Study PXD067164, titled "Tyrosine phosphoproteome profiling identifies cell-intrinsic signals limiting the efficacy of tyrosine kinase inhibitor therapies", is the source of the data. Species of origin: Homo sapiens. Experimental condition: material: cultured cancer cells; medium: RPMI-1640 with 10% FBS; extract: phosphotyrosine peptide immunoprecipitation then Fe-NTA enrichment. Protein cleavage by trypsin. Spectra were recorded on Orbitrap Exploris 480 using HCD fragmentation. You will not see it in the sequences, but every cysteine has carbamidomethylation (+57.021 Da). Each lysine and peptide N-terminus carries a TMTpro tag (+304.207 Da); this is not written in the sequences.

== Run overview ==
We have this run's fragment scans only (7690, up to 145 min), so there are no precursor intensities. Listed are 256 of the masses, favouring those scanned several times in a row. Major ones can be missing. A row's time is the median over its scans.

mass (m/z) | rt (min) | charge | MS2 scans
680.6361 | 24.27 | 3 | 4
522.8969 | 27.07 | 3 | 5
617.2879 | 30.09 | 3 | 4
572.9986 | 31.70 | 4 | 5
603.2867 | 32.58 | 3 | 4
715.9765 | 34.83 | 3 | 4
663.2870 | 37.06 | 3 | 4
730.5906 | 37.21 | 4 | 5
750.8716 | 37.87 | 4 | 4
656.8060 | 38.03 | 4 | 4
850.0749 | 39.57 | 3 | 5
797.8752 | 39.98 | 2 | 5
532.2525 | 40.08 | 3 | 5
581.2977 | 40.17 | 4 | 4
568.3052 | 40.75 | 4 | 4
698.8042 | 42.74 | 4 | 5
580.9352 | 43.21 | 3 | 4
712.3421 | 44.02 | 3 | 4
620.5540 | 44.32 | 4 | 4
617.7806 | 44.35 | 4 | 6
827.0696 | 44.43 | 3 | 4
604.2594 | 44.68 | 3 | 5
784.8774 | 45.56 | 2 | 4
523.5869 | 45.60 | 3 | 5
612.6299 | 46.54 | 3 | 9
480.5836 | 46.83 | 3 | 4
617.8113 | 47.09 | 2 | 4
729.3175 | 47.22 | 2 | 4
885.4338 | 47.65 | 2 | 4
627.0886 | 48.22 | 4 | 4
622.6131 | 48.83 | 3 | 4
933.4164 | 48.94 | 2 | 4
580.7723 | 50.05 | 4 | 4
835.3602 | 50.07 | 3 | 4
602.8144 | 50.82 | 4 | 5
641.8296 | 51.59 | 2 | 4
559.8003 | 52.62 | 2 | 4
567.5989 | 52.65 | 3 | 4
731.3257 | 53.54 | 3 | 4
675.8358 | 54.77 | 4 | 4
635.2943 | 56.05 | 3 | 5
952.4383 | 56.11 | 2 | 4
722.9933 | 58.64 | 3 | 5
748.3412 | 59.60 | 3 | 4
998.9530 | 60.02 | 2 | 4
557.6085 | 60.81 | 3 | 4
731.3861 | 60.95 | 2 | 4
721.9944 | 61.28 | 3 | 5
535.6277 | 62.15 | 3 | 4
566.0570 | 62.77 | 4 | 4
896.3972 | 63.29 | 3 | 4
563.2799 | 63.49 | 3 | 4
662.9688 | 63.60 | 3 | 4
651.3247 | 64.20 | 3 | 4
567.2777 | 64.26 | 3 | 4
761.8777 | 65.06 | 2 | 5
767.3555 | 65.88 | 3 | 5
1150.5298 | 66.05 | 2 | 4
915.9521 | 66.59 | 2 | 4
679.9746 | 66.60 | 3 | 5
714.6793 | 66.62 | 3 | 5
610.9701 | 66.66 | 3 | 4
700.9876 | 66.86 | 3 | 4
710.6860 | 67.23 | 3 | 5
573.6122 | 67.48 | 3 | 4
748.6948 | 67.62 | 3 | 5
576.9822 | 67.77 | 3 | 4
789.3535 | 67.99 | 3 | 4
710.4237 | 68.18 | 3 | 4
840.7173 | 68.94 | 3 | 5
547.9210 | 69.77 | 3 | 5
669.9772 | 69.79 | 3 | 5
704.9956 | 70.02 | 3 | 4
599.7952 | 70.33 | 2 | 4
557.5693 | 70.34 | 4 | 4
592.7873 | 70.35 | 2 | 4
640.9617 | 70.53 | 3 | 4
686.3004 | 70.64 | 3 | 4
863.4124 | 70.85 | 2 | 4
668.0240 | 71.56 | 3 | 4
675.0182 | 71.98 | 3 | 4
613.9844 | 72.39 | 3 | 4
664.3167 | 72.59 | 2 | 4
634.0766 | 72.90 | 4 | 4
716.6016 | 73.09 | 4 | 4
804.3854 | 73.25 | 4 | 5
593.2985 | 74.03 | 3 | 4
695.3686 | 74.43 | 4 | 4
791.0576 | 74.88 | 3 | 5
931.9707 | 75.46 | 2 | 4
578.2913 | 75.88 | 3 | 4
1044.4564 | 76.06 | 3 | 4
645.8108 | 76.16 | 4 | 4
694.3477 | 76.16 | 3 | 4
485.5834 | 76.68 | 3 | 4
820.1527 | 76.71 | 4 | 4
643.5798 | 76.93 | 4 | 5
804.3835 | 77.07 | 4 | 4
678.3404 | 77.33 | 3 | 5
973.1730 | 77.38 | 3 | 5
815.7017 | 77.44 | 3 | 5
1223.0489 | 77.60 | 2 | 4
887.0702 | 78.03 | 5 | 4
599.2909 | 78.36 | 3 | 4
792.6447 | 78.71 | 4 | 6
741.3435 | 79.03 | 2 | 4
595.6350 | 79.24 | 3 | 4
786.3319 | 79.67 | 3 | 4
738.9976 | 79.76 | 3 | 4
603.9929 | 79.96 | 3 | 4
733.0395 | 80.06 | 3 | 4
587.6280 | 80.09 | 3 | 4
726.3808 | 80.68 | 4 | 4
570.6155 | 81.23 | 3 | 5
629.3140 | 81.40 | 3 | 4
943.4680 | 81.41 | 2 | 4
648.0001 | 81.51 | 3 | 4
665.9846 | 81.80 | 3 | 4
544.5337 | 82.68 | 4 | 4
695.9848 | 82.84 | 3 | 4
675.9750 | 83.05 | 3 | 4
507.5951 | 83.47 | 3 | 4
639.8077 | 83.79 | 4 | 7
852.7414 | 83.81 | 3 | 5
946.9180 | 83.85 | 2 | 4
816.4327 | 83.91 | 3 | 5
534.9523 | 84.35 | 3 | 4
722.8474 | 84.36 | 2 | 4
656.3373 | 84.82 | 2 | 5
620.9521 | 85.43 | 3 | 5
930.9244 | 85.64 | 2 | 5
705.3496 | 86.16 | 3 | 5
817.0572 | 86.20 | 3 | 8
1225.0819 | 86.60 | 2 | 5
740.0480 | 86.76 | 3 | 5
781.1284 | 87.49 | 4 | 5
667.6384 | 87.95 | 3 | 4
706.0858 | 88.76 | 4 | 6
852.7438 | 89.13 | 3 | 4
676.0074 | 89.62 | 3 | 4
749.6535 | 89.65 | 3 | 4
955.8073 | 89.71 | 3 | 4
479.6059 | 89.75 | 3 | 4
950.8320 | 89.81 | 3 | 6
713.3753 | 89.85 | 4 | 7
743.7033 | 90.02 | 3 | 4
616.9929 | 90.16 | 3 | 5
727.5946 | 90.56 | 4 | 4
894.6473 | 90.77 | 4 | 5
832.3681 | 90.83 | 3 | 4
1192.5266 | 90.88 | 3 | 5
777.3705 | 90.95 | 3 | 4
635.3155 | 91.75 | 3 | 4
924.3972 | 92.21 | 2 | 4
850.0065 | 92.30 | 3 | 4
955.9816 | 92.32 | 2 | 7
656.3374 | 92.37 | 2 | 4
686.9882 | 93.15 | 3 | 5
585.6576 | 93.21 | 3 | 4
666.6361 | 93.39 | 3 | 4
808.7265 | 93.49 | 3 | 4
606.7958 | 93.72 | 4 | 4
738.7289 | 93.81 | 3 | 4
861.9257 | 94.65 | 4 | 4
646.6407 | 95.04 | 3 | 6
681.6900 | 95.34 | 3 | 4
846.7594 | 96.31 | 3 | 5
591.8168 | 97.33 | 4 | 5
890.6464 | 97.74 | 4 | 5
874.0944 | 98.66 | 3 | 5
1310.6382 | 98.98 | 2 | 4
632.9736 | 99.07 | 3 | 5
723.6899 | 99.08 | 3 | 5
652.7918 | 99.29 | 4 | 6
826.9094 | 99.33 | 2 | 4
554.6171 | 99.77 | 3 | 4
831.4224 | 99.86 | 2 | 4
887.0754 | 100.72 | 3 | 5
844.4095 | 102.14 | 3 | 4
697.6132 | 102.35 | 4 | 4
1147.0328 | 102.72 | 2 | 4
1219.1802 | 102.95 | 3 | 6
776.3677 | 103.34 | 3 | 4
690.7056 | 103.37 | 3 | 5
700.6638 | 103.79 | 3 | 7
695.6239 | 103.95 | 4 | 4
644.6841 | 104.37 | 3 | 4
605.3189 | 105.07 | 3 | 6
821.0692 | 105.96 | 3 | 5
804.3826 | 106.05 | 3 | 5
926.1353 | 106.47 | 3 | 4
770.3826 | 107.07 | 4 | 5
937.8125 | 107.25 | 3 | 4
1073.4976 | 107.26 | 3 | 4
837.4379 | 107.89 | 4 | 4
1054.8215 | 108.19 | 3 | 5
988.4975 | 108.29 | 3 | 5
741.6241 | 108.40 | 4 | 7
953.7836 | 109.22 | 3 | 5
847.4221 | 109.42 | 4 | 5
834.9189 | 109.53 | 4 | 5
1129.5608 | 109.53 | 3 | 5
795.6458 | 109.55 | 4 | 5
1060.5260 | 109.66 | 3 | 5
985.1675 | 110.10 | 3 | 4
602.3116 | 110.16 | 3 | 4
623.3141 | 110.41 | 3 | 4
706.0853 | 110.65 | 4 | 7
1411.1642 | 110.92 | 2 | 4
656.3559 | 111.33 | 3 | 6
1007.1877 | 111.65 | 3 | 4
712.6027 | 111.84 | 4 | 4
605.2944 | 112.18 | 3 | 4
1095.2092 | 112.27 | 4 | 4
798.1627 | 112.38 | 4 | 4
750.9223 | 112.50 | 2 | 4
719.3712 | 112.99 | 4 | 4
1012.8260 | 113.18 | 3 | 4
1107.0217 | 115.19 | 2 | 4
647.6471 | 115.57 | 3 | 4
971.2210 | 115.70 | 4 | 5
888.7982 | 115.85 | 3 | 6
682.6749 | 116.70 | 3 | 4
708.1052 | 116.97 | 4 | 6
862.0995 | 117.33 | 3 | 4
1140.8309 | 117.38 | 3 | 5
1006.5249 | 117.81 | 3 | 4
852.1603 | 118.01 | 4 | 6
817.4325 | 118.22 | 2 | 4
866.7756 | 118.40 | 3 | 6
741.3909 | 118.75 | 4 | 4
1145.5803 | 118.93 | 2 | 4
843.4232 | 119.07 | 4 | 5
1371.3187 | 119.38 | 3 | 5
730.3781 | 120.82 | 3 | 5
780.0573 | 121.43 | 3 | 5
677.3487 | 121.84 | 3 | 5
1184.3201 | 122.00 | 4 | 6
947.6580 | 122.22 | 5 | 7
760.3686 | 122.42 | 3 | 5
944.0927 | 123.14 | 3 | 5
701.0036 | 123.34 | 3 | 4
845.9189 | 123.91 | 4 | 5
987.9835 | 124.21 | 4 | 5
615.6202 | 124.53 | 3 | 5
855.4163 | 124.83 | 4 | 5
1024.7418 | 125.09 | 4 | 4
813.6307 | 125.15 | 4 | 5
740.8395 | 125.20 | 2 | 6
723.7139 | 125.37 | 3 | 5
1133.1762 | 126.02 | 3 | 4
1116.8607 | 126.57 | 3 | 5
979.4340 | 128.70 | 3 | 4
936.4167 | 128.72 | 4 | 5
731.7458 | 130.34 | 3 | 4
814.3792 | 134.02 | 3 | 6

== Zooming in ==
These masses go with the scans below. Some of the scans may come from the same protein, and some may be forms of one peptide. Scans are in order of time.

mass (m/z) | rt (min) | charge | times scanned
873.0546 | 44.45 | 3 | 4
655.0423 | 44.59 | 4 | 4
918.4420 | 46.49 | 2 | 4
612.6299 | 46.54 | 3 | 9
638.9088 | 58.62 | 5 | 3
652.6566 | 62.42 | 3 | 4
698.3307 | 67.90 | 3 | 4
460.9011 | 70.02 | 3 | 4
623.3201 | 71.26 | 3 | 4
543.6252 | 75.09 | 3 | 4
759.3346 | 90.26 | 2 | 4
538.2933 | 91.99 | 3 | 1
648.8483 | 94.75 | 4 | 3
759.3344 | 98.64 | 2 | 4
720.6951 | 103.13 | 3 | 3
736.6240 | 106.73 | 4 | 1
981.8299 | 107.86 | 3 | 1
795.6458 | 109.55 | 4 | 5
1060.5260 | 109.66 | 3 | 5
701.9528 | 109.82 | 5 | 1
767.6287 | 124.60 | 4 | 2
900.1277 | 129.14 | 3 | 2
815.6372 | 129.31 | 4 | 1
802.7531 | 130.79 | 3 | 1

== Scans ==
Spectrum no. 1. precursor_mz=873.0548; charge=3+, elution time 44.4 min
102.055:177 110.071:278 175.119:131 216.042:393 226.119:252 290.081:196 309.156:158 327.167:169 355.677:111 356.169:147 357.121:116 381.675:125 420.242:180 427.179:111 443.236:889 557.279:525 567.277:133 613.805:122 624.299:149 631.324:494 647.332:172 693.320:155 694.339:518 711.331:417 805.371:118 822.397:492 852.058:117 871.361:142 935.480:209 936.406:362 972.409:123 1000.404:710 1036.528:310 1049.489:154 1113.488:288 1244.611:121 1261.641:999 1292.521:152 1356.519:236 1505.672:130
Ion assignments: 175.119 (y1 +R) | 443.236 (y4 +PNG) | 557.279 (y5 +N) | 694.339 (y6 +H) | 822.397 (y7 +Q) | 935.480 (y8 +I) | 1036.528 (y9 +T) | 1261.641 (y11 +PQ) | 631.324 (y11^2) | 420.242 (b1 +D) | 567.277 (b2 +M(ox)) | 624.299 (b3 +G) | 711.331 (b4 +S) | 871.361 (b5 +C) | 1000.404 (b6 +E) | 1113.488 (b7 +I) | 1356.519 (b8 +Y(ph)) | 805.371 (y7-17) | 1244.611 (y11-17) | 647.332 (b4-64) | 693.320 (b4-18) | 936.406 (b6-64) | 1049.489 (b7-64) | 1292.521 (b8-64) | 972.409 (a6) | 226.119 (PQ internal) | 290.081 (CE internal) | 309.156 (PQT-18 internal) | 327.167 (PQT internal) | 357.121 (IY(ph) internal) | 102.055 (imm. E) | 110.071 (imm. H) | 216.042 (imm. Y(ph))
Putative IDs:
#1 DM(ox)GSCEIY(ph)PQTIQHNPNGR [near certain, 99%]

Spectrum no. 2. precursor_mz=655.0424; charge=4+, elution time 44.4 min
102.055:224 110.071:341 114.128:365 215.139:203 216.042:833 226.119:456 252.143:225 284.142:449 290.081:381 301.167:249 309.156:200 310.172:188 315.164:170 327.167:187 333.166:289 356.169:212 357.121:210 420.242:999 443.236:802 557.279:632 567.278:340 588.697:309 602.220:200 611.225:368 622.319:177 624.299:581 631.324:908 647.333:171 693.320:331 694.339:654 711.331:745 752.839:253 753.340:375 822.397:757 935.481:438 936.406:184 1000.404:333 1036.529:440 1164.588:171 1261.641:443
The same neutral mass as scan 1, in a different charge state and at about the same time. Shared peaks include that scan's y4, y5, y6, y7, y8, y9, y11 and y11^2.
Ion assignments: 443.236 (y4) | 557.279 (y5 +N) | 694.339 (y6 +H) | 822.397 (y7 +Q) | 935.481 (y8 +I) | 1036.529 (y9 +T) | 1164.588 (y10 +Q) | 1261.641 (y11 +P) | 631.324 (y11^2) | 752.839 (y12^2 +Y(ph)) | 420.242 (b1 +D) | 567.278 (b2 +M(ox)) | 624.299 (b3 +G) | 711.331 (b4 +S) | 1000.404 (b6 +CE) | 622.319 (y11-18^2) | 647.333 (b4-64) | 693.320 (b4-18) | 936.406 (b6-64) | 215.139 (TI internal) | 226.119 (PQ internal) | 290.081 (CE internal) | 309.156 (PQT-18 internal) | 327.167 (PQT internal) | 357.121 (IY(ph) internal) | 102.055 (imm. E) | 110.071 (imm. H) | 216.042 (imm. Y(ph)) | 753.340 (y12^2+i)
Putative IDs:
#1 DM(ox)GSCEIY(ph)PQTIQHNPNGR [near certain, 99%]

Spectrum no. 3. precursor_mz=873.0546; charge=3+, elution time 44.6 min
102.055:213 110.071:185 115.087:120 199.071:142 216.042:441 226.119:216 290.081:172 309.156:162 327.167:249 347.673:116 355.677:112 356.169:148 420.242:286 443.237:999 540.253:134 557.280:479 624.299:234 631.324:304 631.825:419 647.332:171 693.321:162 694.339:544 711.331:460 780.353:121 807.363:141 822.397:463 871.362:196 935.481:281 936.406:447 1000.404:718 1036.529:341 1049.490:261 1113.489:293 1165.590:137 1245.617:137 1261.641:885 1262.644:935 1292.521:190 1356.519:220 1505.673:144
Same precursor as scan 1 and at about the same time. Shared peaks include that scan's y4, y5, y6, y7, y8, y9, y11 and y11^2.
Ion assignments: 443.237 (y4) | 557.280 (y5 +N) | 694.339 (y6 +H) | 347.673 (y6^2) | 822.397 (y7 +Q) | 935.481 (y8 +I) | 1036.529 (y9 +T) | 1261.641 (y11 +PQ) | 631.324 (y11^2) | 420.242 (b1 +D) | 624.299 (b3 +M(ox)G) | 711.331 (b4 +S) | 871.362 (b5 +C) | 1000.404 (b6 +E) | 1113.489 (b7 +I) | 1356.519 (b8 +Y(ph)) | 540.253 (y5-17) | 647.332 (b4-64) | 693.321 (b4-18) | 807.363 (b5-64) | 936.406 (b6-64) | 1049.490 (b7-64) | 1292.521 (b8-64) | 226.119 (PQ internal) | 290.081 (CE internal) | 309.156 (PQT-18 internal) | 327.167 (PQT internal) | 102.055 (imm. E) | 110.071 (imm. H) | 216.042 (imm. Y(ph)) | 631.825 (y11^2+i) | 1262.644 (y11+i)
Putative IDs:
#1 DM(ox)GSCEIY(ph)PQTIQHNPNGR [near certain, 99%]

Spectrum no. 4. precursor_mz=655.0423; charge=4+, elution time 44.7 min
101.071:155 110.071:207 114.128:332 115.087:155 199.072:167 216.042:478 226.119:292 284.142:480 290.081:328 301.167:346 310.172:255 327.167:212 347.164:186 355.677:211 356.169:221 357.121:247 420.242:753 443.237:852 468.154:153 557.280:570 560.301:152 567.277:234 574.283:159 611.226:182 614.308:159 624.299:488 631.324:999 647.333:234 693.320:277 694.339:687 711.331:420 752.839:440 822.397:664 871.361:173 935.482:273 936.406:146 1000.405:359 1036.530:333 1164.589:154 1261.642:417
The same precursor as scan 2 and at about the same time. The peaks in common include scan 2's y6, y7, y8, y9, y10, y11, y11^2 and y12^2.
Ion assignments: 443.237 (y4) | 557.280 (y5 +N) | 694.339 (y6 +H) | 822.397 (y7 +Q) | 935.482 (y8 +I) | 1036.530 (y9 +T) | 1164.589 (y10 +Q) | 1261.642 (y11 +P) | 631.324 (y11^2) | 752.839 (y12^2 +Y(ph)) | 420.242 (b1 +D) | 567.277 (b2 +M(ox)) | 624.299 (b3 +G) | 711.331 (b4 +S) | 871.361 (b5 +C) | 1000.405 (b6 +E) | 574.283 (y10-17^2) | 560.301 (b3-64) | 647.333 (b4-64) | 693.320 (b4-18) | 936.406 (b6-64) | 226.119 (PQ internal) | 290.081 (CE internal) | 327.167 (PQT internal) | 357.121 (IY(ph) internal) | 101.071 (imm. Q) | 110.071 (imm. H) | 216.042 (imm. Y(ph))
Putative IDs:
#1 DM(ox)GSCEIY(ph)PQTIQHNPNGR [near certain, 99%]

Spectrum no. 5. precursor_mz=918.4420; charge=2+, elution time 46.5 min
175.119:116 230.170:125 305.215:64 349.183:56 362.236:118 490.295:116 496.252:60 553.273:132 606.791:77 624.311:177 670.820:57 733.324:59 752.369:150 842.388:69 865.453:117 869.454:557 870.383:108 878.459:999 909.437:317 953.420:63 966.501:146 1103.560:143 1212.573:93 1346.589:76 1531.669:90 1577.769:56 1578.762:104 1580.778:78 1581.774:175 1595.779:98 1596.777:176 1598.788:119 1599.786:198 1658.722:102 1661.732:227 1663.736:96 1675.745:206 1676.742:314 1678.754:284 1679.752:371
Ion assignments: 175.119 (y1 +R) | 349.183 (y3 +SS) | 496.252 (y4 +F) | 553.273 (y5 +G) | 624.311 (y6 +A) | 752.369 (y7 +Q) | 865.453 (y8 +L) | 966.501 (y9 +T) | 1103.560 (y10 +H) | 1346.589 (y11 +Y(ph)) | 362.236 (b1 +G) | 490.295 (b2 +Q) | 733.324 (b3 +Y(ph)) | 870.383 (b4 +H) | 1212.573 (b7 +TLQ) | 606.791 (b7^2) | 670.820 (b9^2 +AG) | 953.420 (b5-18) | 842.388 (a4) | 869.454 (parent-98^2) | 909.437 (parent-18^2) | 305.215 (whole tag)
Putative IDs:
#1 GQY(ph)HTLQAGFSSR [near certain, 99%]

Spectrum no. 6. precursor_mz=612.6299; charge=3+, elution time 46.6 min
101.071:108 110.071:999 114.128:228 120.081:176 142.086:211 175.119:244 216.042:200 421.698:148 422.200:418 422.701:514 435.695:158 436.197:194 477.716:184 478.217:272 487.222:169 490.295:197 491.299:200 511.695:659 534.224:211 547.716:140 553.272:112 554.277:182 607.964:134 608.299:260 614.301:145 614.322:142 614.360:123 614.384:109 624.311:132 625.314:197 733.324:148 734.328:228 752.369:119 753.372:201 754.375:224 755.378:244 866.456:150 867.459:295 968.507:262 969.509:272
The same neutral mass as scan 5, at another charge and at about the same time. Shared peaks include that scan's b2, b3, y1, y5, y6 and y7.
Ion assignments: 175.119 (y1 +R) | 553.272 (y5) | 624.311 (y6 +A) | 752.369 (y7 +Q) | 490.295 (b2 +GQ) | 733.324 (b3 +Y(ph)) | 435.695 (b4^2 +H) | 101.071 (imm. Q) | 110.071 (imm. H) | 120.081 (imm. F) | 216.042 (imm. Y(ph))
Putative IDs:
#1 GQY(ph)HTLQAGFSSR [near certain, 99%]

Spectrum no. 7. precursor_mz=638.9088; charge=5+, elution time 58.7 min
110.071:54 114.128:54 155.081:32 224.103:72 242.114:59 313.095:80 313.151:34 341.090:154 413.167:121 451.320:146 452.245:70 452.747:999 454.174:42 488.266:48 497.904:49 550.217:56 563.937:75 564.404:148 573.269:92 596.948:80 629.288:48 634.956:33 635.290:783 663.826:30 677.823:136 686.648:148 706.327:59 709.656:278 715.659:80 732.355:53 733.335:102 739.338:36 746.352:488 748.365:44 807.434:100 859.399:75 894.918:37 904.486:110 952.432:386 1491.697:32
Ion assignments: 451.320 (y1 +K) | 564.404 (y2 +L) | 807.434 (y3 +Y(ph)) | 904.486 (y4 +P) | 452.747 (y4^2) | 488.266 (y5^2 +A) | 677.823 (b8^2) | 1491.697 (b9 +H) | 746.352 (b9^2) | 497.904 (b9^3) | 859.399 (b11^2 +PE) | 573.269 (b11^3) | 894.918 (b12^2 +A) | 596.948 (b12^3) | 952.432 (b13^2 +D) | 635.290 (b13^3) | 686.648 (b15^3 +PG) | 715.659 (b16^3 +S) | 739.338 (b17^3 +A) | 155.081 (PG internal) | 224.103 (PGS-18 internal) | 242.114 (PGS internal) | 313.095 (PY(ph)-28 internal) | 313.151 (PGSA internal) | 341.090 (PY(ph) internal) | 413.167 (PEAD internal) | 454.174 (PY(ph)L internal) | 110.071 (imm. H)
Putative IDs:
#1 YCRPESQEHPEADPGSAAPY(ph)LK [near certain, 99%]

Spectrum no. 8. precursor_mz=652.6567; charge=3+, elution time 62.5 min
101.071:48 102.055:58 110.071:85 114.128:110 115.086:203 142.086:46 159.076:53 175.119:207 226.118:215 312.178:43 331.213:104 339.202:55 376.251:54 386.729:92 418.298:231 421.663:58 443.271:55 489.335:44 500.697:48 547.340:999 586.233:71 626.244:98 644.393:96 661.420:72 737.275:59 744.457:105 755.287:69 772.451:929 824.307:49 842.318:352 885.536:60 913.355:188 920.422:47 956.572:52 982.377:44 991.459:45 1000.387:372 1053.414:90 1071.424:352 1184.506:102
Ion assignments: 175.119 (y1 +R) | 312.178 (y2 +H) | 626.244 (y4 +Y(ph)A) | 755.287 (y5 +E) | 842.318 (y6 +S) | 421.663 (y6^2) | 913.355 (y7 +A) | 1000.387 (y8 +S) | 500.697 (y8^2) | 1071.424 (y9 +A) | 1184.506 (y10 +I) | 418.298 (b1 +L) | 547.340 (b2 +E) | 644.393 (b3 +P) | 772.451 (b4 +Q) | 885.536 (b5 +I) | 956.572 (b6 +A) | 737.275 (y5-18) | 824.307 (y6-18) | 982.377 (y8-18) | 1053.414 (y9-18) | 744.457 (a4) | 159.076 (AS internal) | 226.118 (PQ internal) | 339.202 (PQI internal) | 101.071 (imm. Q) | 102.055 (imm. E) | 110.071 (imm. H)
Putative IDs:
#1 LEPQIASASEY(ph)AHR [near certain, 99%]

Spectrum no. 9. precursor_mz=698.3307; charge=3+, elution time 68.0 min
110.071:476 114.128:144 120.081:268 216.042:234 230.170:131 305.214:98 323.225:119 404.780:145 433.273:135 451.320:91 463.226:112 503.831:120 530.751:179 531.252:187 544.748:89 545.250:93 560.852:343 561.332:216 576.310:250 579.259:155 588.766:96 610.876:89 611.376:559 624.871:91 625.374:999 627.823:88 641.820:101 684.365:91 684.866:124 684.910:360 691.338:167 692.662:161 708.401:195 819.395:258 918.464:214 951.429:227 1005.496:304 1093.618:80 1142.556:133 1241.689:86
Ion assignments: 463.226 (y5) | 576.310 (y6 +L) | 691.338 (y7 +D) | 819.395 (y8 +Q) | 918.464 (y9 +V) | 1005.496 (y10 +S) | 1142.556 (y11 +H) | 433.273 (b1 +Q) | 561.332 (b2 +Q) | 708.401 (b3 +F) | 951.429 (b4 +Y(ph)) | 544.748 (b5^2 +H) | 579.259 (b6-18^2) | 692.662 (parent-17^3) | 110.071 (imm. H) | 120.081 (imm. F) | 216.042 (imm. Y(ph)) | 305.214 (whole tag) | 545.250 (b5^2+i)
Putative IDs:
#1 QQFY(ph)HSVQDLSGGSR [near certain, 99%]

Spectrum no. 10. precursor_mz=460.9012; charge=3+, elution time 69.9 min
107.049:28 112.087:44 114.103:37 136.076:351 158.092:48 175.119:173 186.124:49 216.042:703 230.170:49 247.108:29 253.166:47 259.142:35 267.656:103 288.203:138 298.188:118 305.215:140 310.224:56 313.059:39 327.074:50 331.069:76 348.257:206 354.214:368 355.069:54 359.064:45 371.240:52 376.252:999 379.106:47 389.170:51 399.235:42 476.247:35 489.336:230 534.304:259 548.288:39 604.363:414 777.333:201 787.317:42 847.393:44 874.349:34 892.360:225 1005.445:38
Ion assignments: 175.119 (y1 +R) | 548.288 (y4 +FEP) | 892.360 (y6 +Y(ph)T) | 1005.445 (y7 +L) | 376.252 (b1 +A) | 489.336 (b2 +L) | 158.092 (y1-17) | 874.349 (y6-18) | 348.257 (a1) | 112.087 (imm. R-17) | 136.076 (imm. Y) | 216.042 (imm. Y(ph)) | 305.215 (whole tag)
Putative IDs:
#1 ALY(ph)TFEPR [very likely, 95%]

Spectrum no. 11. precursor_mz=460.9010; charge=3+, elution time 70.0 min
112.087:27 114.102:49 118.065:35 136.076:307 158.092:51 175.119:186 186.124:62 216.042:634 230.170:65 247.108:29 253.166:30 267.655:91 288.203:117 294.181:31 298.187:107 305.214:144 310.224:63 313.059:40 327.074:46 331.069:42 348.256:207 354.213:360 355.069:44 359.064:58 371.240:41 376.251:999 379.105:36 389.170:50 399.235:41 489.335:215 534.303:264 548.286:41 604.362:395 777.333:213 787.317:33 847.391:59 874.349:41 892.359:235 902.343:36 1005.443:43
The same precursor as scan 10 and at about the same time. The peaks in common include that scan's b1, b2, y1, y4, y6 and y7.
Ion assignments: 175.119 (y1 +R) | 548.286 (y4 +FEP) | 892.359 (y6 +Y(ph)T) | 1005.443 (y7 +L) | 376.251 (b1 +A) | 489.335 (b2 +L) | 158.092 (y1-17) | 874.349 (y6-18) | 348.256 (a1) | 112.087 (imm. R-17) | 136.076 (imm. Y) | 216.042 (imm. Y(ph)) | 305.214 (whole tag)
Putative IDs:
#1 ALY(ph)TFEPR [very likely, 95%]

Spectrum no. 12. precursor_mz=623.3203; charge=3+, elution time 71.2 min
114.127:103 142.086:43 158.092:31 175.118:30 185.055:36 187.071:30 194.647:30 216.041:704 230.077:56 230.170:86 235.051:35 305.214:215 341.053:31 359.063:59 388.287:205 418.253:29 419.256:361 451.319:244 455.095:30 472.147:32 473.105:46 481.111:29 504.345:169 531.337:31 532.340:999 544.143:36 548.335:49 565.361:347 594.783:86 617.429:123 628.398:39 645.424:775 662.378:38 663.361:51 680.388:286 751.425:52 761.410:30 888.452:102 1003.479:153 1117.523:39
Ion assignments: 451.319 (y1 +K) | 565.361 (y2 +N) | 680.388 (y3 +D) | 751.425 (y4 +A) | 419.256 (b1 +N) | 532.340 (b2 +L) | 645.424 (b3 +I) | 888.452 (b4 +Y(ph)) | 1003.479 (b5 +D) | 1117.523 (b6 +N) | 548.335 (y2-17) | 662.378 (y3-18) | 663.361 (y3-17) | 628.398 (b3-17) | 504.345 (a2) | 617.429 (a3) | 187.071 (AD internal) | 230.077 (DN internal) | 359.063 (Y(ph)D internal) | 472.147 (IY(ph)D internal) | 473.105 (Y(ph)DN internal) | 544.143 (Y(ph)DNA internal) | 216.041 (imm. Y(ph)) | 305.214 (whole tag)
Putative IDs:
#1 NLIY(ph)DNADNK [near certain, 99%]

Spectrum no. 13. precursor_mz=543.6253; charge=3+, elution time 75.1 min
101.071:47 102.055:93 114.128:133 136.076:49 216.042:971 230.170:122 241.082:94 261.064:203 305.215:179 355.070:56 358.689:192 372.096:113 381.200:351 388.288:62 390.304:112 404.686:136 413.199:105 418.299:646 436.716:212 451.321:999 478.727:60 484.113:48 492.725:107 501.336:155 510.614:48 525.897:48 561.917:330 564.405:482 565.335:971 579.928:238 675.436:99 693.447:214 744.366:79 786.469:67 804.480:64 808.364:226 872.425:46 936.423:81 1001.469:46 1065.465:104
Ion assignments: 451.321 (y1 +K) | 564.405 (y2 +L) | 693.447 (y3 +E) | 418.299 (b1 +L) | 565.335 (b2 +M(ox)) | 808.364 (b3 +Y(ph)) | 936.423 (b4 +Q) | 1065.465 (b5 +E) | 675.436 (y3-18) | 804.480 (y4-17) | 501.336 (b2-64) | 744.366 (b3-64) | 872.425 (b4-64) | 1001.469 (b5-64) | 390.304 (a1) | 372.096 (Y(ph)Q internal) | 101.071 (imm. Q) | 102.055 (imm. E) | 136.076 (imm. Y) | 216.042 (imm. Y(ph)) | 305.215 (whole tag)
Putative IDs:
#1 LM(ox)Y(ph)QELK [near certain, 99%]

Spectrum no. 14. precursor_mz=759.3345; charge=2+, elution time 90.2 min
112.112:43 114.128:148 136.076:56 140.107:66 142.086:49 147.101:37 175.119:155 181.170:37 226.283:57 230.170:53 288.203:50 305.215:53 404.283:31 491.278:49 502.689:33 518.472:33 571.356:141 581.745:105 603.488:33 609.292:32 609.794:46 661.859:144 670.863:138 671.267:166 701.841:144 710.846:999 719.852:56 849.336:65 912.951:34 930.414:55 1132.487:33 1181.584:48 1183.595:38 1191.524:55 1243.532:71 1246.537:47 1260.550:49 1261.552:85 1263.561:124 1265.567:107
Ion assignments: 175.119 (y1 +R) | 288.203 (y2 +L) | 491.278 (b2 +AD) | 849.336 (b4 +Y(ph)D) | 571.356 (y5-98) | 1132.487 (b7-98) | 136.076 (imm. Y) | 305.215 (whole tag)
Putative IDs:
#1 ADY(ph)DTLS(ph)LR [toss-up, 45%]
#2 ADY(ph)DT(ph)LSLR [toss-up, 40%]
The fragments leave the site open.

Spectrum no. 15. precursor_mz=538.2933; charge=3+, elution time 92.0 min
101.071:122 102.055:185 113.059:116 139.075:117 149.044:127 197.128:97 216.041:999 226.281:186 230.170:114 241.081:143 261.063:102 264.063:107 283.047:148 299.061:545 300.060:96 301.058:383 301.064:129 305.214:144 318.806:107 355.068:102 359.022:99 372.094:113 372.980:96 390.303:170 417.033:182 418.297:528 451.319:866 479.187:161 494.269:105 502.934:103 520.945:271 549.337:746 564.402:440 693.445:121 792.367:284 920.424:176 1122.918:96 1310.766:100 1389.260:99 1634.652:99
Relative to scan 13, the neutral mass is about 16.00 Da lighter. Recurring here: that scan's b1, y1, y2 and y3. Shifted by that mass: scan 13's b2 to 549.337, b3 to 792.367, b4 to 920.424.
Ion assignments: 451.319 (y1 +K) | 564.402 (y2 +L) | 693.445 (y3 +E) | 418.297 (b1 +L) | 549.337 (b2 +M) | 792.367 (b3 +Y(ph)) | 920.424 (b4 +Q) | 390.303 (a1) | 101.071 (imm. Q) | 102.055 (imm. E) | 216.041 (imm. Y(ph)) | 305.214 (whole tag)
Putative IDs:
#1 LMY(ph)QELK [near certain, 99%]

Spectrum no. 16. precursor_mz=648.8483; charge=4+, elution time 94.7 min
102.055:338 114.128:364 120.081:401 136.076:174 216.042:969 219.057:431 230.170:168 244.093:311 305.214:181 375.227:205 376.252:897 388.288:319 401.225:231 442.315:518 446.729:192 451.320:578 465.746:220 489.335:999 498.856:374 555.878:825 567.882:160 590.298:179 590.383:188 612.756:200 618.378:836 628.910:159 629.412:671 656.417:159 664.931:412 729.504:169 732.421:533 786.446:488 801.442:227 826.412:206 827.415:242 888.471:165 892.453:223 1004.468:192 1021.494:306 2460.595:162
Ion assignments: 451.320 (y1 +K) | 442.315 (y2^2 +K) | 498.856 (y3^2 +L) | 555.878 (y4^2 +N) | 629.412 (y5^2 +F) | 664.931 (y6^2 +A) | 786.446 (y7^2 +Y(ph)) | 376.252 (b1 +A) | 489.335 (b2 +I) | 618.378 (b3 +E) | 732.421 (b4 +N) | 892.453 (b5 +C) | 1021.494 (b6 +E) | 656.417 (y6-17^2) | 1004.468 (b6-17) | 590.383 (a3) | 244.093 (EN internal) | 102.055 (imm. E) | 120.081 (imm. F) | 136.076 (imm. Y) | 216.042 (imm. Y(ph)) | 305.214 (whole tag)
Putative IDs:
#1 AIENCEY(ph)AFNLKK [near certain, 99%]

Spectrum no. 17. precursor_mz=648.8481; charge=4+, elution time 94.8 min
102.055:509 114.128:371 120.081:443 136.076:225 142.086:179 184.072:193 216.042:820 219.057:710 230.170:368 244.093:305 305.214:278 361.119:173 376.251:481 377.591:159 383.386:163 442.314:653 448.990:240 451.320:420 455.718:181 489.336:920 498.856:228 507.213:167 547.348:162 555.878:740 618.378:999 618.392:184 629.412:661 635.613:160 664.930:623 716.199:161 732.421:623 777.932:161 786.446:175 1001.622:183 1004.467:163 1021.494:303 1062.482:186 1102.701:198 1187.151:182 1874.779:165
Same precursor as scan 16 and at about the same time. Recurring here: scan 16's b6, y1, y2^2, y3^2, y4^2, y5^2, y6^2 and y7^2.
Ion assignments: 451.320 (y1 +K) | 442.314 (y2^2 +K) | 498.856 (y3^2 +L) | 555.878 (y4^2 +N) | 629.412 (y5^2 +F) | 664.930 (y6^2 +A) | 786.446 (y7^2 +Y(ph)) | 376.251 (b1 +A) | 489.336 (b2 +I) | 618.378 (b3 +E) | 732.421 (b4 +N) | 1021.494 (b6 +CE) | 777.932 (y7-17^2) | 1004.467 (b6-17) | 244.093 (EN internal) | 102.055 (imm. E) | 120.081 (imm. F) | 136.076 (imm. Y) | 216.042 (imm. Y(ph)) | 305.214 (whole tag)
Putative IDs:
#1 AIENCEY(ph)AFNLKK [near certain, 99%]

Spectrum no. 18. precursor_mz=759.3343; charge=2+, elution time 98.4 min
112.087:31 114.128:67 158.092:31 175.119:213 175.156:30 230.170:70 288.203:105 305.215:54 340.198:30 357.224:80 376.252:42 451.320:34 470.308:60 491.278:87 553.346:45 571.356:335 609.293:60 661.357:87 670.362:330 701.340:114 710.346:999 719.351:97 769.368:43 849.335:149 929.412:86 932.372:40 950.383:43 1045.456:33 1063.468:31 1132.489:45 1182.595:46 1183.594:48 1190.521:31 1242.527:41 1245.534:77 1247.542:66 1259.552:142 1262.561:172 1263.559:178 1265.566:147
Ion assignments: 175.119 (y1 +R) | 288.203 (y2 +L) | 376.252 (b1 +A) | 491.278 (b2 +D) | 849.335 (b4 +Y(ph)D) | 950.383 (b5 +T) | 1063.468 (b6 +L) | 158.092 (y1-17) | 357.224 (y3-98) | 470.308 (y4-98) | 571.356 (y5-98) | 929.412 (y7-98) | 932.372 (b5-18) | 1045.456 (b6-18) | 1132.489 (b7-98) | 710.346 (parent-98^2) | 112.087 (imm. R-17) | 305.215 (whole tag)
Putative IDs:
#1 ADY(ph)DTLS(ph)LR [near certain, 99%]

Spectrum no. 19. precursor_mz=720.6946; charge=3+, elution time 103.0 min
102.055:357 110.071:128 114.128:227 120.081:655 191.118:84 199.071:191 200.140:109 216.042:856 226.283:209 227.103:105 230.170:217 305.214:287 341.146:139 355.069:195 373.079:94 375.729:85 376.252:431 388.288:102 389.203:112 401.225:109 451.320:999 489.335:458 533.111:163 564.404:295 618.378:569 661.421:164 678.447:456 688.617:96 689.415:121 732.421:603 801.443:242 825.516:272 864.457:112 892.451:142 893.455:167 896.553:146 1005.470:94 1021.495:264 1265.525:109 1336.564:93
Relative to scan 17, this peptide measures about 432.30 Da lighter. Recurring here: scan 17's b1, b2, b3, b4, b6 and y1.
Ion assignments: 451.320 (y1 +K) | 564.404 (y2 +L) | 678.447 (y3 +N) | 825.516 (y4 +F) | 896.553 (y5 +A) | 376.252 (b1 +A) | 489.335 (b2 +I) | 618.378 (b3 +E) | 732.421 (b4 +N) | 892.451 (b5 +C) | 1021.495 (b6 +E) | 661.421 (y3-17) | 864.457 (a5) | 355.069 (EY(ph)-18 internal) | 373.079 (EY(ph) internal) | 533.111 (CEY(ph) internal) | 102.055 (imm. E) | 120.081 (imm. F) | 216.042 (imm. Y(ph)) | 305.214 (whole tag)
Putative IDs:
#1 AIENCEY(ph)AFNLK [near certain, 99%]

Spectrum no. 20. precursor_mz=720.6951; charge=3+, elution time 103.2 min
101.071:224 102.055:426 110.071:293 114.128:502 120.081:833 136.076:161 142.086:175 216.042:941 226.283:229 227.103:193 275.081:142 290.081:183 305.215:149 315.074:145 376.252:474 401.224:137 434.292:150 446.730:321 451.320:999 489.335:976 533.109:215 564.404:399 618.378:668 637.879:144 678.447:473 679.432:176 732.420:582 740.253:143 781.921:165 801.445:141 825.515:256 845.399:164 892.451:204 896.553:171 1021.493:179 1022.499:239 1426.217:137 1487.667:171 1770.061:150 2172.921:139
The same precursor as scan 19 and at about the same time. The peaks in common include scan 19's b4, b5, b6, y1, y2, y3, y4 and y5.
Ion assignments: 451.320 (y1 +K) | 564.404 (y2 +L) | 678.447 (y3 +N) | 825.515 (y4 +F) | 896.553 (y5 +A) | 376.252 (b1 +A) | 489.335 (b2 +I) | 618.378 (b3 +E) | 732.420 (b4 +N) | 892.451 (b5 +C) | 1021.493 (b6 +E) | 434.292 (y1-17) | 275.081 (NC internal) | 290.081 (CE internal) | 315.074 (Y(ph)A internal) | 533.109 (CEY(ph) internal) | 102.055 (imm. E) | 120.081 (imm. F) | 136.076 (imm. Y) | 216.042 (imm. Y(ph)) | 305.215 (whole tag)
Putative IDs:
#1 AIENCEY(ph)AFNLK [near certain, 99%]

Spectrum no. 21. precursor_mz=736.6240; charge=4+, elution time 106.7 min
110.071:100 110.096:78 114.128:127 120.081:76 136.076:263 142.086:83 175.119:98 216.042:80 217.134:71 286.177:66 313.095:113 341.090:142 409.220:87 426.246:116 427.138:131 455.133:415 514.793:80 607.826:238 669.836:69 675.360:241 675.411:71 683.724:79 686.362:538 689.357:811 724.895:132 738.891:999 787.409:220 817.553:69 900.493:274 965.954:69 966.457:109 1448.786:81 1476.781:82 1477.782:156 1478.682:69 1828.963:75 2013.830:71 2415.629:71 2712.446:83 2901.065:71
Ion assignments: 175.119 (y1 +R) | 426.246 (y4 +PGP) | 686.362 (y6 +PY) | 787.409 (y7 +T) | 900.493 (y8 +L) | 675.411 (b3 +VRD) | 514.793 (b7^2) | 607.826 (b9^2 +EG) | 689.357 (b10^2 +Y) | 1476.781 (b11 +V) | 738.891 (b11^2) | 965.954 (b14^2 +PY(ph)N) | 409.220 (y4-17) | 1448.786 (a11) | 313.095 (PY(ph)-28 internal) | 341.090 (PY(ph) internal) | 455.133 (PY(ph)N internal) | 136.076 (imm. Y) | 216.042 (imm. Y(ph)) | 966.457 (b14^2+i)
Putative IDs:
#1 VRDPAGQEGYVPY(ph)NILTPYPGPR [near certain, 99%]

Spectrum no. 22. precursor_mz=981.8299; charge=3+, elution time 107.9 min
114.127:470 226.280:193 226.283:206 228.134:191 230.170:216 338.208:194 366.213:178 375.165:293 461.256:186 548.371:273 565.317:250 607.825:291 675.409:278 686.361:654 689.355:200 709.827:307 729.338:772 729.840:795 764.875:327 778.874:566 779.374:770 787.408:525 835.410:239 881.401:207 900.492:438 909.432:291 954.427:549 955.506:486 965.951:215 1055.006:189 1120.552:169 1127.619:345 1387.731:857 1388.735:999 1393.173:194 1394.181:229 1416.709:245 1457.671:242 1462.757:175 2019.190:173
The same neutral mass as scan 21, in a different charge state. A modification may sit on another residue here, which would move the fragments between the two sites. The peaks in common include scan 21's b3, b9^2, b14^2, y6, y7 and y8.
Ion assignments: 686.361 (y6) | 787.408 (y7 +T) | 900.492 (y8 +L) | 1127.619 (y10 +NI) | 1387.731 (y12 +PY) | 675.409 (b3 +VRD) | 338.208 (b3^2) | 607.825 (b9^2) | 1457.671 (b10 +Y(ph)) | 729.338 (b10^2) | 778.874 (b11^2 +V) | 965.951 (b14^2 +PYN) | 1120.552 (b17-18^2) | 375.165 (PYN internal) | 729.840 (b10^2+i) | 779.374 (b11^2+i) | 1388.735 (y12+i)
Putative IDs:
#1 VRDPAGQEGY(ph)VPYNILTPYPGPR [very likely, 90%]

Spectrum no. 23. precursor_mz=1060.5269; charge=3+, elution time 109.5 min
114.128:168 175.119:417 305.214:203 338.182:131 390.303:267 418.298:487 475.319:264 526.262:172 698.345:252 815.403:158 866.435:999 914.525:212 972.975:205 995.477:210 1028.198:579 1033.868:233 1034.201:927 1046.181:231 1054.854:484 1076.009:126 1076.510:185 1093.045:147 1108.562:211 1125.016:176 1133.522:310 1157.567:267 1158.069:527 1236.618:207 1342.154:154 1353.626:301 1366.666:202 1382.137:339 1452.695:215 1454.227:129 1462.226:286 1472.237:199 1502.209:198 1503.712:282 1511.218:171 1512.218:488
Ion assignments: 175.119 (y1 +R) | 338.182 (y2 +Y) | 526.262 (y4 +ST) | 698.345 (y6 +AT) | 866.435 (y8 +PA) | 995.477 (y9 +E) | 1108.562 (y10 +L) | 1236.618 (y11 +Q) | 1452.695 (y13 +SE) | 1076.009 (y18^2) | 1133.522 (y19^2 +D) | 418.298 (b1 +L) | 475.319 (b2 +G) | 914.525 (b7) | 1093.045 (b17^2) | 1157.567 (b18^2 +E) | 1125.016 (y19-17^2) | 390.303 (a1) | 1054.854 (parent-17^3) | 305.214 (whole tag) | 1076.510 (y18^2+i) | 1158.069 (b18^2+i)
Putative IDs:
#1 LGPGGLDDRY(ph)SLVSEQLEPAATSTYR [near certain, 98%]

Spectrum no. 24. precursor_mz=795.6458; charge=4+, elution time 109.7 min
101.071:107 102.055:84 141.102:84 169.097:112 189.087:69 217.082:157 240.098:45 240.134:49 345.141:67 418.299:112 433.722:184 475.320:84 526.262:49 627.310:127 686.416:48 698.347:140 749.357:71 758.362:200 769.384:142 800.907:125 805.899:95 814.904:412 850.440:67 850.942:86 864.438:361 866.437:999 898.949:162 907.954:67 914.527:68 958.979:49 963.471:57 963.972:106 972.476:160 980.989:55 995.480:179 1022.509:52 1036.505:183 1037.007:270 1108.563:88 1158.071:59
The same neutral mass as scan 23, at another charge and at about the same time. Recurring here: scan 23's b1, b2, b7, y4, y6, y8, y9 and y10.
Ion assignments: 526.262 (y4) | 627.310 (y5 +T) | 698.347 (y6 +A) | 769.384 (y7 +A) | 866.437 (y8 +P) | 433.722 (y8^2) | 995.480 (y9 +E) | 1108.563 (y10 +L) | 418.299 (b1 +L) | 475.320 (b2 +G) | 686.416 (b5 +PGG) | 914.527 (b7 +LD) | 758.362 (b11^2) | 814.904 (b12^2 +L) | 864.438 (b13^2 +V) | 907.954 (b14^2 +S) | 972.476 (b15^2 +E) | 1036.505 (b16^2 +Q) | 749.357 (b11-18^2) | 805.899 (b12-18^2) | 898.949 (b14-18^2) | 963.471 (b15-18^2) | 141.102 (PA-28 internal) | 169.097 (PA internal) | 189.087 (TS internal) | 217.082 (SE internal) | 240.134 (PAA internal) | 345.141 (SEQ internal) | 101.071 (imm. Q) | 102.055 (imm. E) | 963.972 (b15-18^2+i) | 1037.007 (b16^2+i)
Putative IDs:
#1 LGPGGLDDRY(ph)SLVSEQLEPAATSTYR [near certain, 99%]

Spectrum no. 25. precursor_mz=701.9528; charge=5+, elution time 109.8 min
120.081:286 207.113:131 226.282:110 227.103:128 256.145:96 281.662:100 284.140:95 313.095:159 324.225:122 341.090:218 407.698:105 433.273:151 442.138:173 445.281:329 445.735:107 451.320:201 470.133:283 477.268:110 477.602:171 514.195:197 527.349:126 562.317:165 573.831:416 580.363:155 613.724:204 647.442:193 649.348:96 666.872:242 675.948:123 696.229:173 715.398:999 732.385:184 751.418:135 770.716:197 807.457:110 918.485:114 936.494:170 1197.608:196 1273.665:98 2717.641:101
Ion assignments: 445.281 (y5^2) | 573.831 (y8^2 +AAD) | 666.872 (y9^2 +W) | 715.398 (y10^2 +P) | 477.268 (y10^3) | 807.457 (y12^2 +LA) | 433.273 (b1 +Q) | 562.317 (b2 +E) | 649.348 (b3 +S) | 936.494 (b6 +TVS) | 1197.608 (b8 +FN) | 732.385 (b4-18) | 918.485 (b6-18) | 227.103 (EP internal) | 256.145 (PW-28 internal) | 284.140 (PW internal) | 313.095 (PY(ph)-28 internal) | 341.090 (PY(ph) internal) | 470.133 (PY(ph)E internal) | 696.229 (PY(ph)EPE internal) | 120.081 (imm. F) | 477.602 (y10^3+i)
Putative IDs:
#1 QESTVSFNPY(ph)EPELAPWAADKGPQR [very likely, 90%]

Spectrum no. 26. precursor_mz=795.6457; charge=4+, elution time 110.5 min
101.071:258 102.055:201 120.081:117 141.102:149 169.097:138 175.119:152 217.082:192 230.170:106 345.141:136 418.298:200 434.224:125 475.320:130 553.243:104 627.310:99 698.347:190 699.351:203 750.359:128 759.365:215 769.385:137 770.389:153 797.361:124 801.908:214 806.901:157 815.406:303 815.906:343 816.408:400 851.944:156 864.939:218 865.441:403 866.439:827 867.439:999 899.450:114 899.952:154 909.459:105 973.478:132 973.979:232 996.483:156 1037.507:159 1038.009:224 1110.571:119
Same precursor as scan 24. Shared peaks include scan 24's b1, b2, y5, y6, y7 and y8.
Ion assignments: 175.119 (y1 +R) | 627.310 (y5) | 698.347 (y6 +A) | 769.385 (y7 +A) | 866.439 (y8 +P) | 418.298 (b1 +L) | 475.320 (b2 +G) | 867.439 (y16-18^2) | 345.141 (SEQ internal) | 101.071 (imm. Q) | 102.055 (imm. E)
Putative IDs:
#1 LGPGGLDDRY(ph)SLVSEQLEPAATSTYR [very likely, 85%]

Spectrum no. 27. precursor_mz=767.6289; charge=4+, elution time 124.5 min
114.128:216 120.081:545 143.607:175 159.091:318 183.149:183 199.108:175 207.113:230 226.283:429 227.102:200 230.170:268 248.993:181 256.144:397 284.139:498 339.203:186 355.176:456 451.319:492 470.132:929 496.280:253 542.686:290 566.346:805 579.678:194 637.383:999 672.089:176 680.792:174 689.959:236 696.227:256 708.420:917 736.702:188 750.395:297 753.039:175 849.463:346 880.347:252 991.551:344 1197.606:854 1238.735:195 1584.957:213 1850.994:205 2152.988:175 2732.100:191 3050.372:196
Ion assignments: 451.319 (y1 +K) | 566.346 (y2 +D) | 637.383 (y3 +A) | 708.420 (y4 +A) | 991.551 (y6 +PW) | 496.280 (y6^2) | 750.395 (b4) | 849.463 (b5 +V) | 1197.606 (b8 +SFN) | 199.108 (EP-28 internal) | 227.102 (EP internal) | 256.144 (PW-28 internal) | 284.139 (PW internal) | 355.176 (APW internal) | 470.132 (PY(ph)E internal) | 696.227 (PY(ph)EPE internal) | 120.081 (imm. F) | 159.091 (imm. W)
Putative IDs:
#1 QESTVSFNPY(ph)EPELAPWAADK [very likely, 90%]

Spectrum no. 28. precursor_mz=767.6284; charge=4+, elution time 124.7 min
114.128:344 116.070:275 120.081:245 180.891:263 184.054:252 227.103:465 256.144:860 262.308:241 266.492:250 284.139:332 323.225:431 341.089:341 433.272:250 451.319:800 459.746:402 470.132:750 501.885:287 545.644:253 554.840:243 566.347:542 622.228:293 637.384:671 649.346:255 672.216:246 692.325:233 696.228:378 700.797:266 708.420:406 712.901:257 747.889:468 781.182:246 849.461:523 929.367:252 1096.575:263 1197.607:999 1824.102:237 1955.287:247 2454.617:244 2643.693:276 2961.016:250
The same precursor as scan 27 and at about the same time. Recurring here: scan 27's b5, b8, y1, y2, y3 and y4.
Ion assignments: 451.319 (y1 +K) | 566.347 (y2 +D) | 637.384 (y3 +A) | 708.420 (y4 +A) | 433.272 (b1 +Q) | 649.346 (b3 +ES) | 849.461 (b5 +TV) | 1197.607 (b8 +SFN) | 470.132 (PY(ph)E internal) | 696.228 (PY(ph)EPE internal) | 120.081 (imm. F)
Putative IDs:
#1 QESTVSFNPY(ph)EPELAPWAADK [very likely, 90%]

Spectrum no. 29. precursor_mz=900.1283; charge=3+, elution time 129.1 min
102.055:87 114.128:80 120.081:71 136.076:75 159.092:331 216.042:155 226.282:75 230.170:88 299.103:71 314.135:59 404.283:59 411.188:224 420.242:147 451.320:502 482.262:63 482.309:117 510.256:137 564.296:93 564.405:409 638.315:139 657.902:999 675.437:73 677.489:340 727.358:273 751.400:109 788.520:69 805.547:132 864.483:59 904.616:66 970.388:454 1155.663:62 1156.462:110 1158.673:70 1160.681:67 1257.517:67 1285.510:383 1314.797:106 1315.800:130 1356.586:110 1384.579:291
Ion assignments: 451.320 (y1 +K) | 564.405 (y2 +L) | 677.489 (y3 +L) | 805.547 (y4 +Q) | 904.616 (y5 +V) | 1314.797 (y9) | 657.902 (y9^2) | 420.242 (b1 +D) | 564.296 (b3 +SG) | 727.358 (b4 +Y) | 970.388 (b5 +Y(ph)) | 1156.462 (b6 +W) | 1285.510 (b7 +E) | 1384.579 (b8 +V) | 788.520 (y4-17) | 1257.517 (a7) | 1356.586 (a8) | 314.135 (PSE internal) | 411.188 (PPSE internal) | 510.256 (PPSEV internal) | 638.315 (PPSEVQ internal) | 102.055 (imm. E) | 136.076 (imm. Y) | 159.092 (imm. W) | 216.042 (imm. Y(ph)) | 1315.800 (y9+i)
Putative IDs:
#1 DSGYY(ph)WEVPPSEVQLLK [very likely, 95%]

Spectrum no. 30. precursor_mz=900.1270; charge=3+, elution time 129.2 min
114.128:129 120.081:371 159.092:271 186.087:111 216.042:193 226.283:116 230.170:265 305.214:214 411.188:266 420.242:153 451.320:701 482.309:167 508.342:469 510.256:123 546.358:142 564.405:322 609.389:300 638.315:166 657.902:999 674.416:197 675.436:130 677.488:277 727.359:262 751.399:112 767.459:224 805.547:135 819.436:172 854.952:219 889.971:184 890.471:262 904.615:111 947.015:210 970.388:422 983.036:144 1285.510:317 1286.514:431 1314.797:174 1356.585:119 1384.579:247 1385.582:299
The same precursor as scan 29 and at about the same time. Shared peaks include that scan's b8, y1, y2, y3, y4, y5, y9 and y9^2.
Ion assignments: 451.320 (y1 +K) | 564.405 (y2 +L) | 677.488 (y3 +L) | 805.547 (y4 +Q) | 904.615 (y5 +V) | 1314.797 (y9) | 657.902 (y9^2) | 420.242 (b1 +D) | 727.359 (b4 +SGY) | 970.388 (b5 +Y(ph)) | 1285.510 (b7 +WE) | 1384.579 (b8 +V) | 1356.585 (a8) | 411.188 (PPSE internal) | 510.256 (PPSEV internal) | 638.315 (PPSEVQ internal) | 159.092 (imm. W) | 216.042 (imm. Y(ph)) | 305.214 (whole tag) | 1286.514 (b7+i) | 1385.582 (b8+i)
Putative IDs:
#1 DSGYY(ph)WEVPPSEVQLLK [very likely, 95%]

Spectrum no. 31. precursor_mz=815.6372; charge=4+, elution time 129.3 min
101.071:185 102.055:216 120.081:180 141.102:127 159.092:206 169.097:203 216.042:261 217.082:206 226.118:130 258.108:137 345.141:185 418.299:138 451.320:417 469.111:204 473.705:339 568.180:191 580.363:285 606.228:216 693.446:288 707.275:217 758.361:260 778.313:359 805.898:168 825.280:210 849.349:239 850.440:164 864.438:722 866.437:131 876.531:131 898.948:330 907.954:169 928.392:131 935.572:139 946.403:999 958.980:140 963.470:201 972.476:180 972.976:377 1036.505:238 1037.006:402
Against scan 23, this peptide measures about 79.96 Da heavier. The peaks in common include scan 23's b1. Shifted by that mass: that scan's y4 to 606.228, y6 to 778.313, y8 to 946.403.
Ion assignments: 606.228 (y4) | 707.275 (y5 +T) | 778.313 (y6 +A) | 849.349 (y7 +A) | 946.403 (y8 +P) | 473.705 (y8^2) | 418.299 (b1 +L) | 758.361 (b11^2) | 864.438 (b13^2 +LV) | 907.954 (b14^2 +S) | 972.476 (b15^2 +E) | 1036.505 (b16^2 +Q) | 928.392 (y8-18) | 805.898 (b12-18^2) | 898.948 (b14-18^2) | 963.470 (b15-18^2) | 141.102 (PA-28 internal) | 169.097 (PA internal) | 217.082 (SE internal) | 258.108 (EQ internal) | 345.141 (SEQ internal) | 101.071 (imm. Q) | 102.055 (imm. E) | 216.042 (imm. Y(ph)) | 972.976 (b15^2+i) | 1037.006 (b16^2+i)
Putative IDs:
#1 LGPGGLDDRY(ph)SLVSEQLEPAATSTY(ph)R [very likely, 90%]

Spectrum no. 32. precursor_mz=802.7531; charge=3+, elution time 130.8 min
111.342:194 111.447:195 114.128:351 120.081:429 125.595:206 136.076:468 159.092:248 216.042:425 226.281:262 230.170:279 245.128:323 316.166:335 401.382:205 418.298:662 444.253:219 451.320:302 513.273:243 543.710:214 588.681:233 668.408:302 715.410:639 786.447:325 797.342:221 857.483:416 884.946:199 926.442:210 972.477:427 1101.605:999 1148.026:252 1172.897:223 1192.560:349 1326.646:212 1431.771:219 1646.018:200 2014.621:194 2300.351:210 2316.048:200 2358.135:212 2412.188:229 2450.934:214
Ion assignments: 715.410 (y7) | 786.447 (y8 +A) | 857.483 (y9 +A) | 1101.605 (y11 +PF) | 418.298 (b1 +L) | 972.477 (b5) | 1192.560 (b7 +YG) | 245.128 (PF internal) | 316.166 (PFA internal) | 120.081 (imm. F) | 136.076 (imm. Y) | 216.042 (imm. Y(ph))
Putative IDs:
#1 LPVDY(ph)YGIPFAAPTALASR [very likely, 90%]

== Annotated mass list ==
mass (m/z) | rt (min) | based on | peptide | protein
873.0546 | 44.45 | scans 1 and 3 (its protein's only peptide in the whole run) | DM(ox)GSCEIY(ph)PQTIQHNPNGR | COPB2 (rests on one peptide)
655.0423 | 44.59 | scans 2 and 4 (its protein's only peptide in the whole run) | DM(ox)GSCEIY(ph)PQTIQHNPNGR | COPB2 (rests on one peptide)
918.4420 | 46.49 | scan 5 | GQY(ph)HTLQAGFSSR | PKP3
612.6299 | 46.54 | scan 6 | GQY(ph)HTLQAGFSSR | PKP3
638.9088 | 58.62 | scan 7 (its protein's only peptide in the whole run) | YCRPESQEHPEADPGSAAPY(ph)LK | STAT3 (rests on one peptide)
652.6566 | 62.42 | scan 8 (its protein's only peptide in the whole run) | LEPQIASASEY(ph)AHR | PLIN3 (rests on one peptide)
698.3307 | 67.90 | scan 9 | QQFY(ph)HSVQDLSGGSR | ARAF
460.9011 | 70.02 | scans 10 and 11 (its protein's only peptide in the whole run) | ALY(ph)TFEPR | OSTF1 (rests on one peptide)
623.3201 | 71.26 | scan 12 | NLIY(ph)DNADNK | PKP3
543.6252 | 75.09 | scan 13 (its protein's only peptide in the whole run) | LM(ox)Y(ph)QELK | PLD3 (rests on one peptide)
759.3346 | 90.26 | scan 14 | ADY(ph)DTLS(ph)LR (site uncertain) | PKP3
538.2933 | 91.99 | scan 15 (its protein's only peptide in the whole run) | LMY(ph)QELK | PLD3 (rests on one peptide)
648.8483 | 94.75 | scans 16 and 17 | AIENCEY(ph)AFNLKK | SMAD2
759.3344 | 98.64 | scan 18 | ADY(ph)DTLS(ph)LR | PKP3
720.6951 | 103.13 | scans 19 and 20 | AIENCEY(ph)AFNLK | SMAD2
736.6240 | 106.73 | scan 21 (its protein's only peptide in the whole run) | VRDPAGQEGYVPY(ph)NILTPYPGPR | EPS8L1 (rests on one peptide)
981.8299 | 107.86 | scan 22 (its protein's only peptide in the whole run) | VRDPAGQEGY(ph)VPYNILTPYPGPR | EPS8L1 (rests on one peptide)
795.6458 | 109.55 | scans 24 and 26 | LGPGGLDDRY(ph)SLVSEQLEPAATSTYR | PKP3
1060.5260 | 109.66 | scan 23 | LGPGGLDDRY(ph)SLVSEQLEPAATSTYR | PKP3
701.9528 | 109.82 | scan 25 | QESTVSFNPY(ph)EPELAPWAADKGPQR | SYK
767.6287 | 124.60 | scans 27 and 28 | QESTVSFNPY(ph)EPELAPWAADK | SYK
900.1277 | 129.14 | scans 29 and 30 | DSGYY(ph)WEVPPSEVQLLK | ARAF
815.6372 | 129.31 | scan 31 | LGPGGLDDRY(ph)SLVSEQLEPAATSTY(ph)R | PKP3
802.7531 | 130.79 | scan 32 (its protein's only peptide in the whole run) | LPVDY(ph)YGIPFAAPTALASR | UBAP2 (rests on one peptide)

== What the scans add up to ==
- Scans 5, 6, 12, 14, 18, 23, 24, 26 and 31: 4 peptides of Plakophilin-3 (PKP3, Q9Y446). These scans cover residues 82-94, 174-182, 186-211 and 387-396 of its 797 residues.
- Scans 9, 29 and 30: 2 peptides of Serine/threonine-protein kinase A-Raf (ARAF, P10398). These scans cover residues 152-166 and 298-314 of its 606 residues.
- Scans 16, 17, 19 and 20: 2 peptides of Mothers against decapentaplegic homolog 2 (SMAD2, Q15796). These scans cover residues 145-157 of its 467 residues.
- Scans 25, 27 and 28: 2 peptides of Tyrosine-protein kinase SYK (SYK, P43405). These scans cover residues 314-338 of its 635 residues.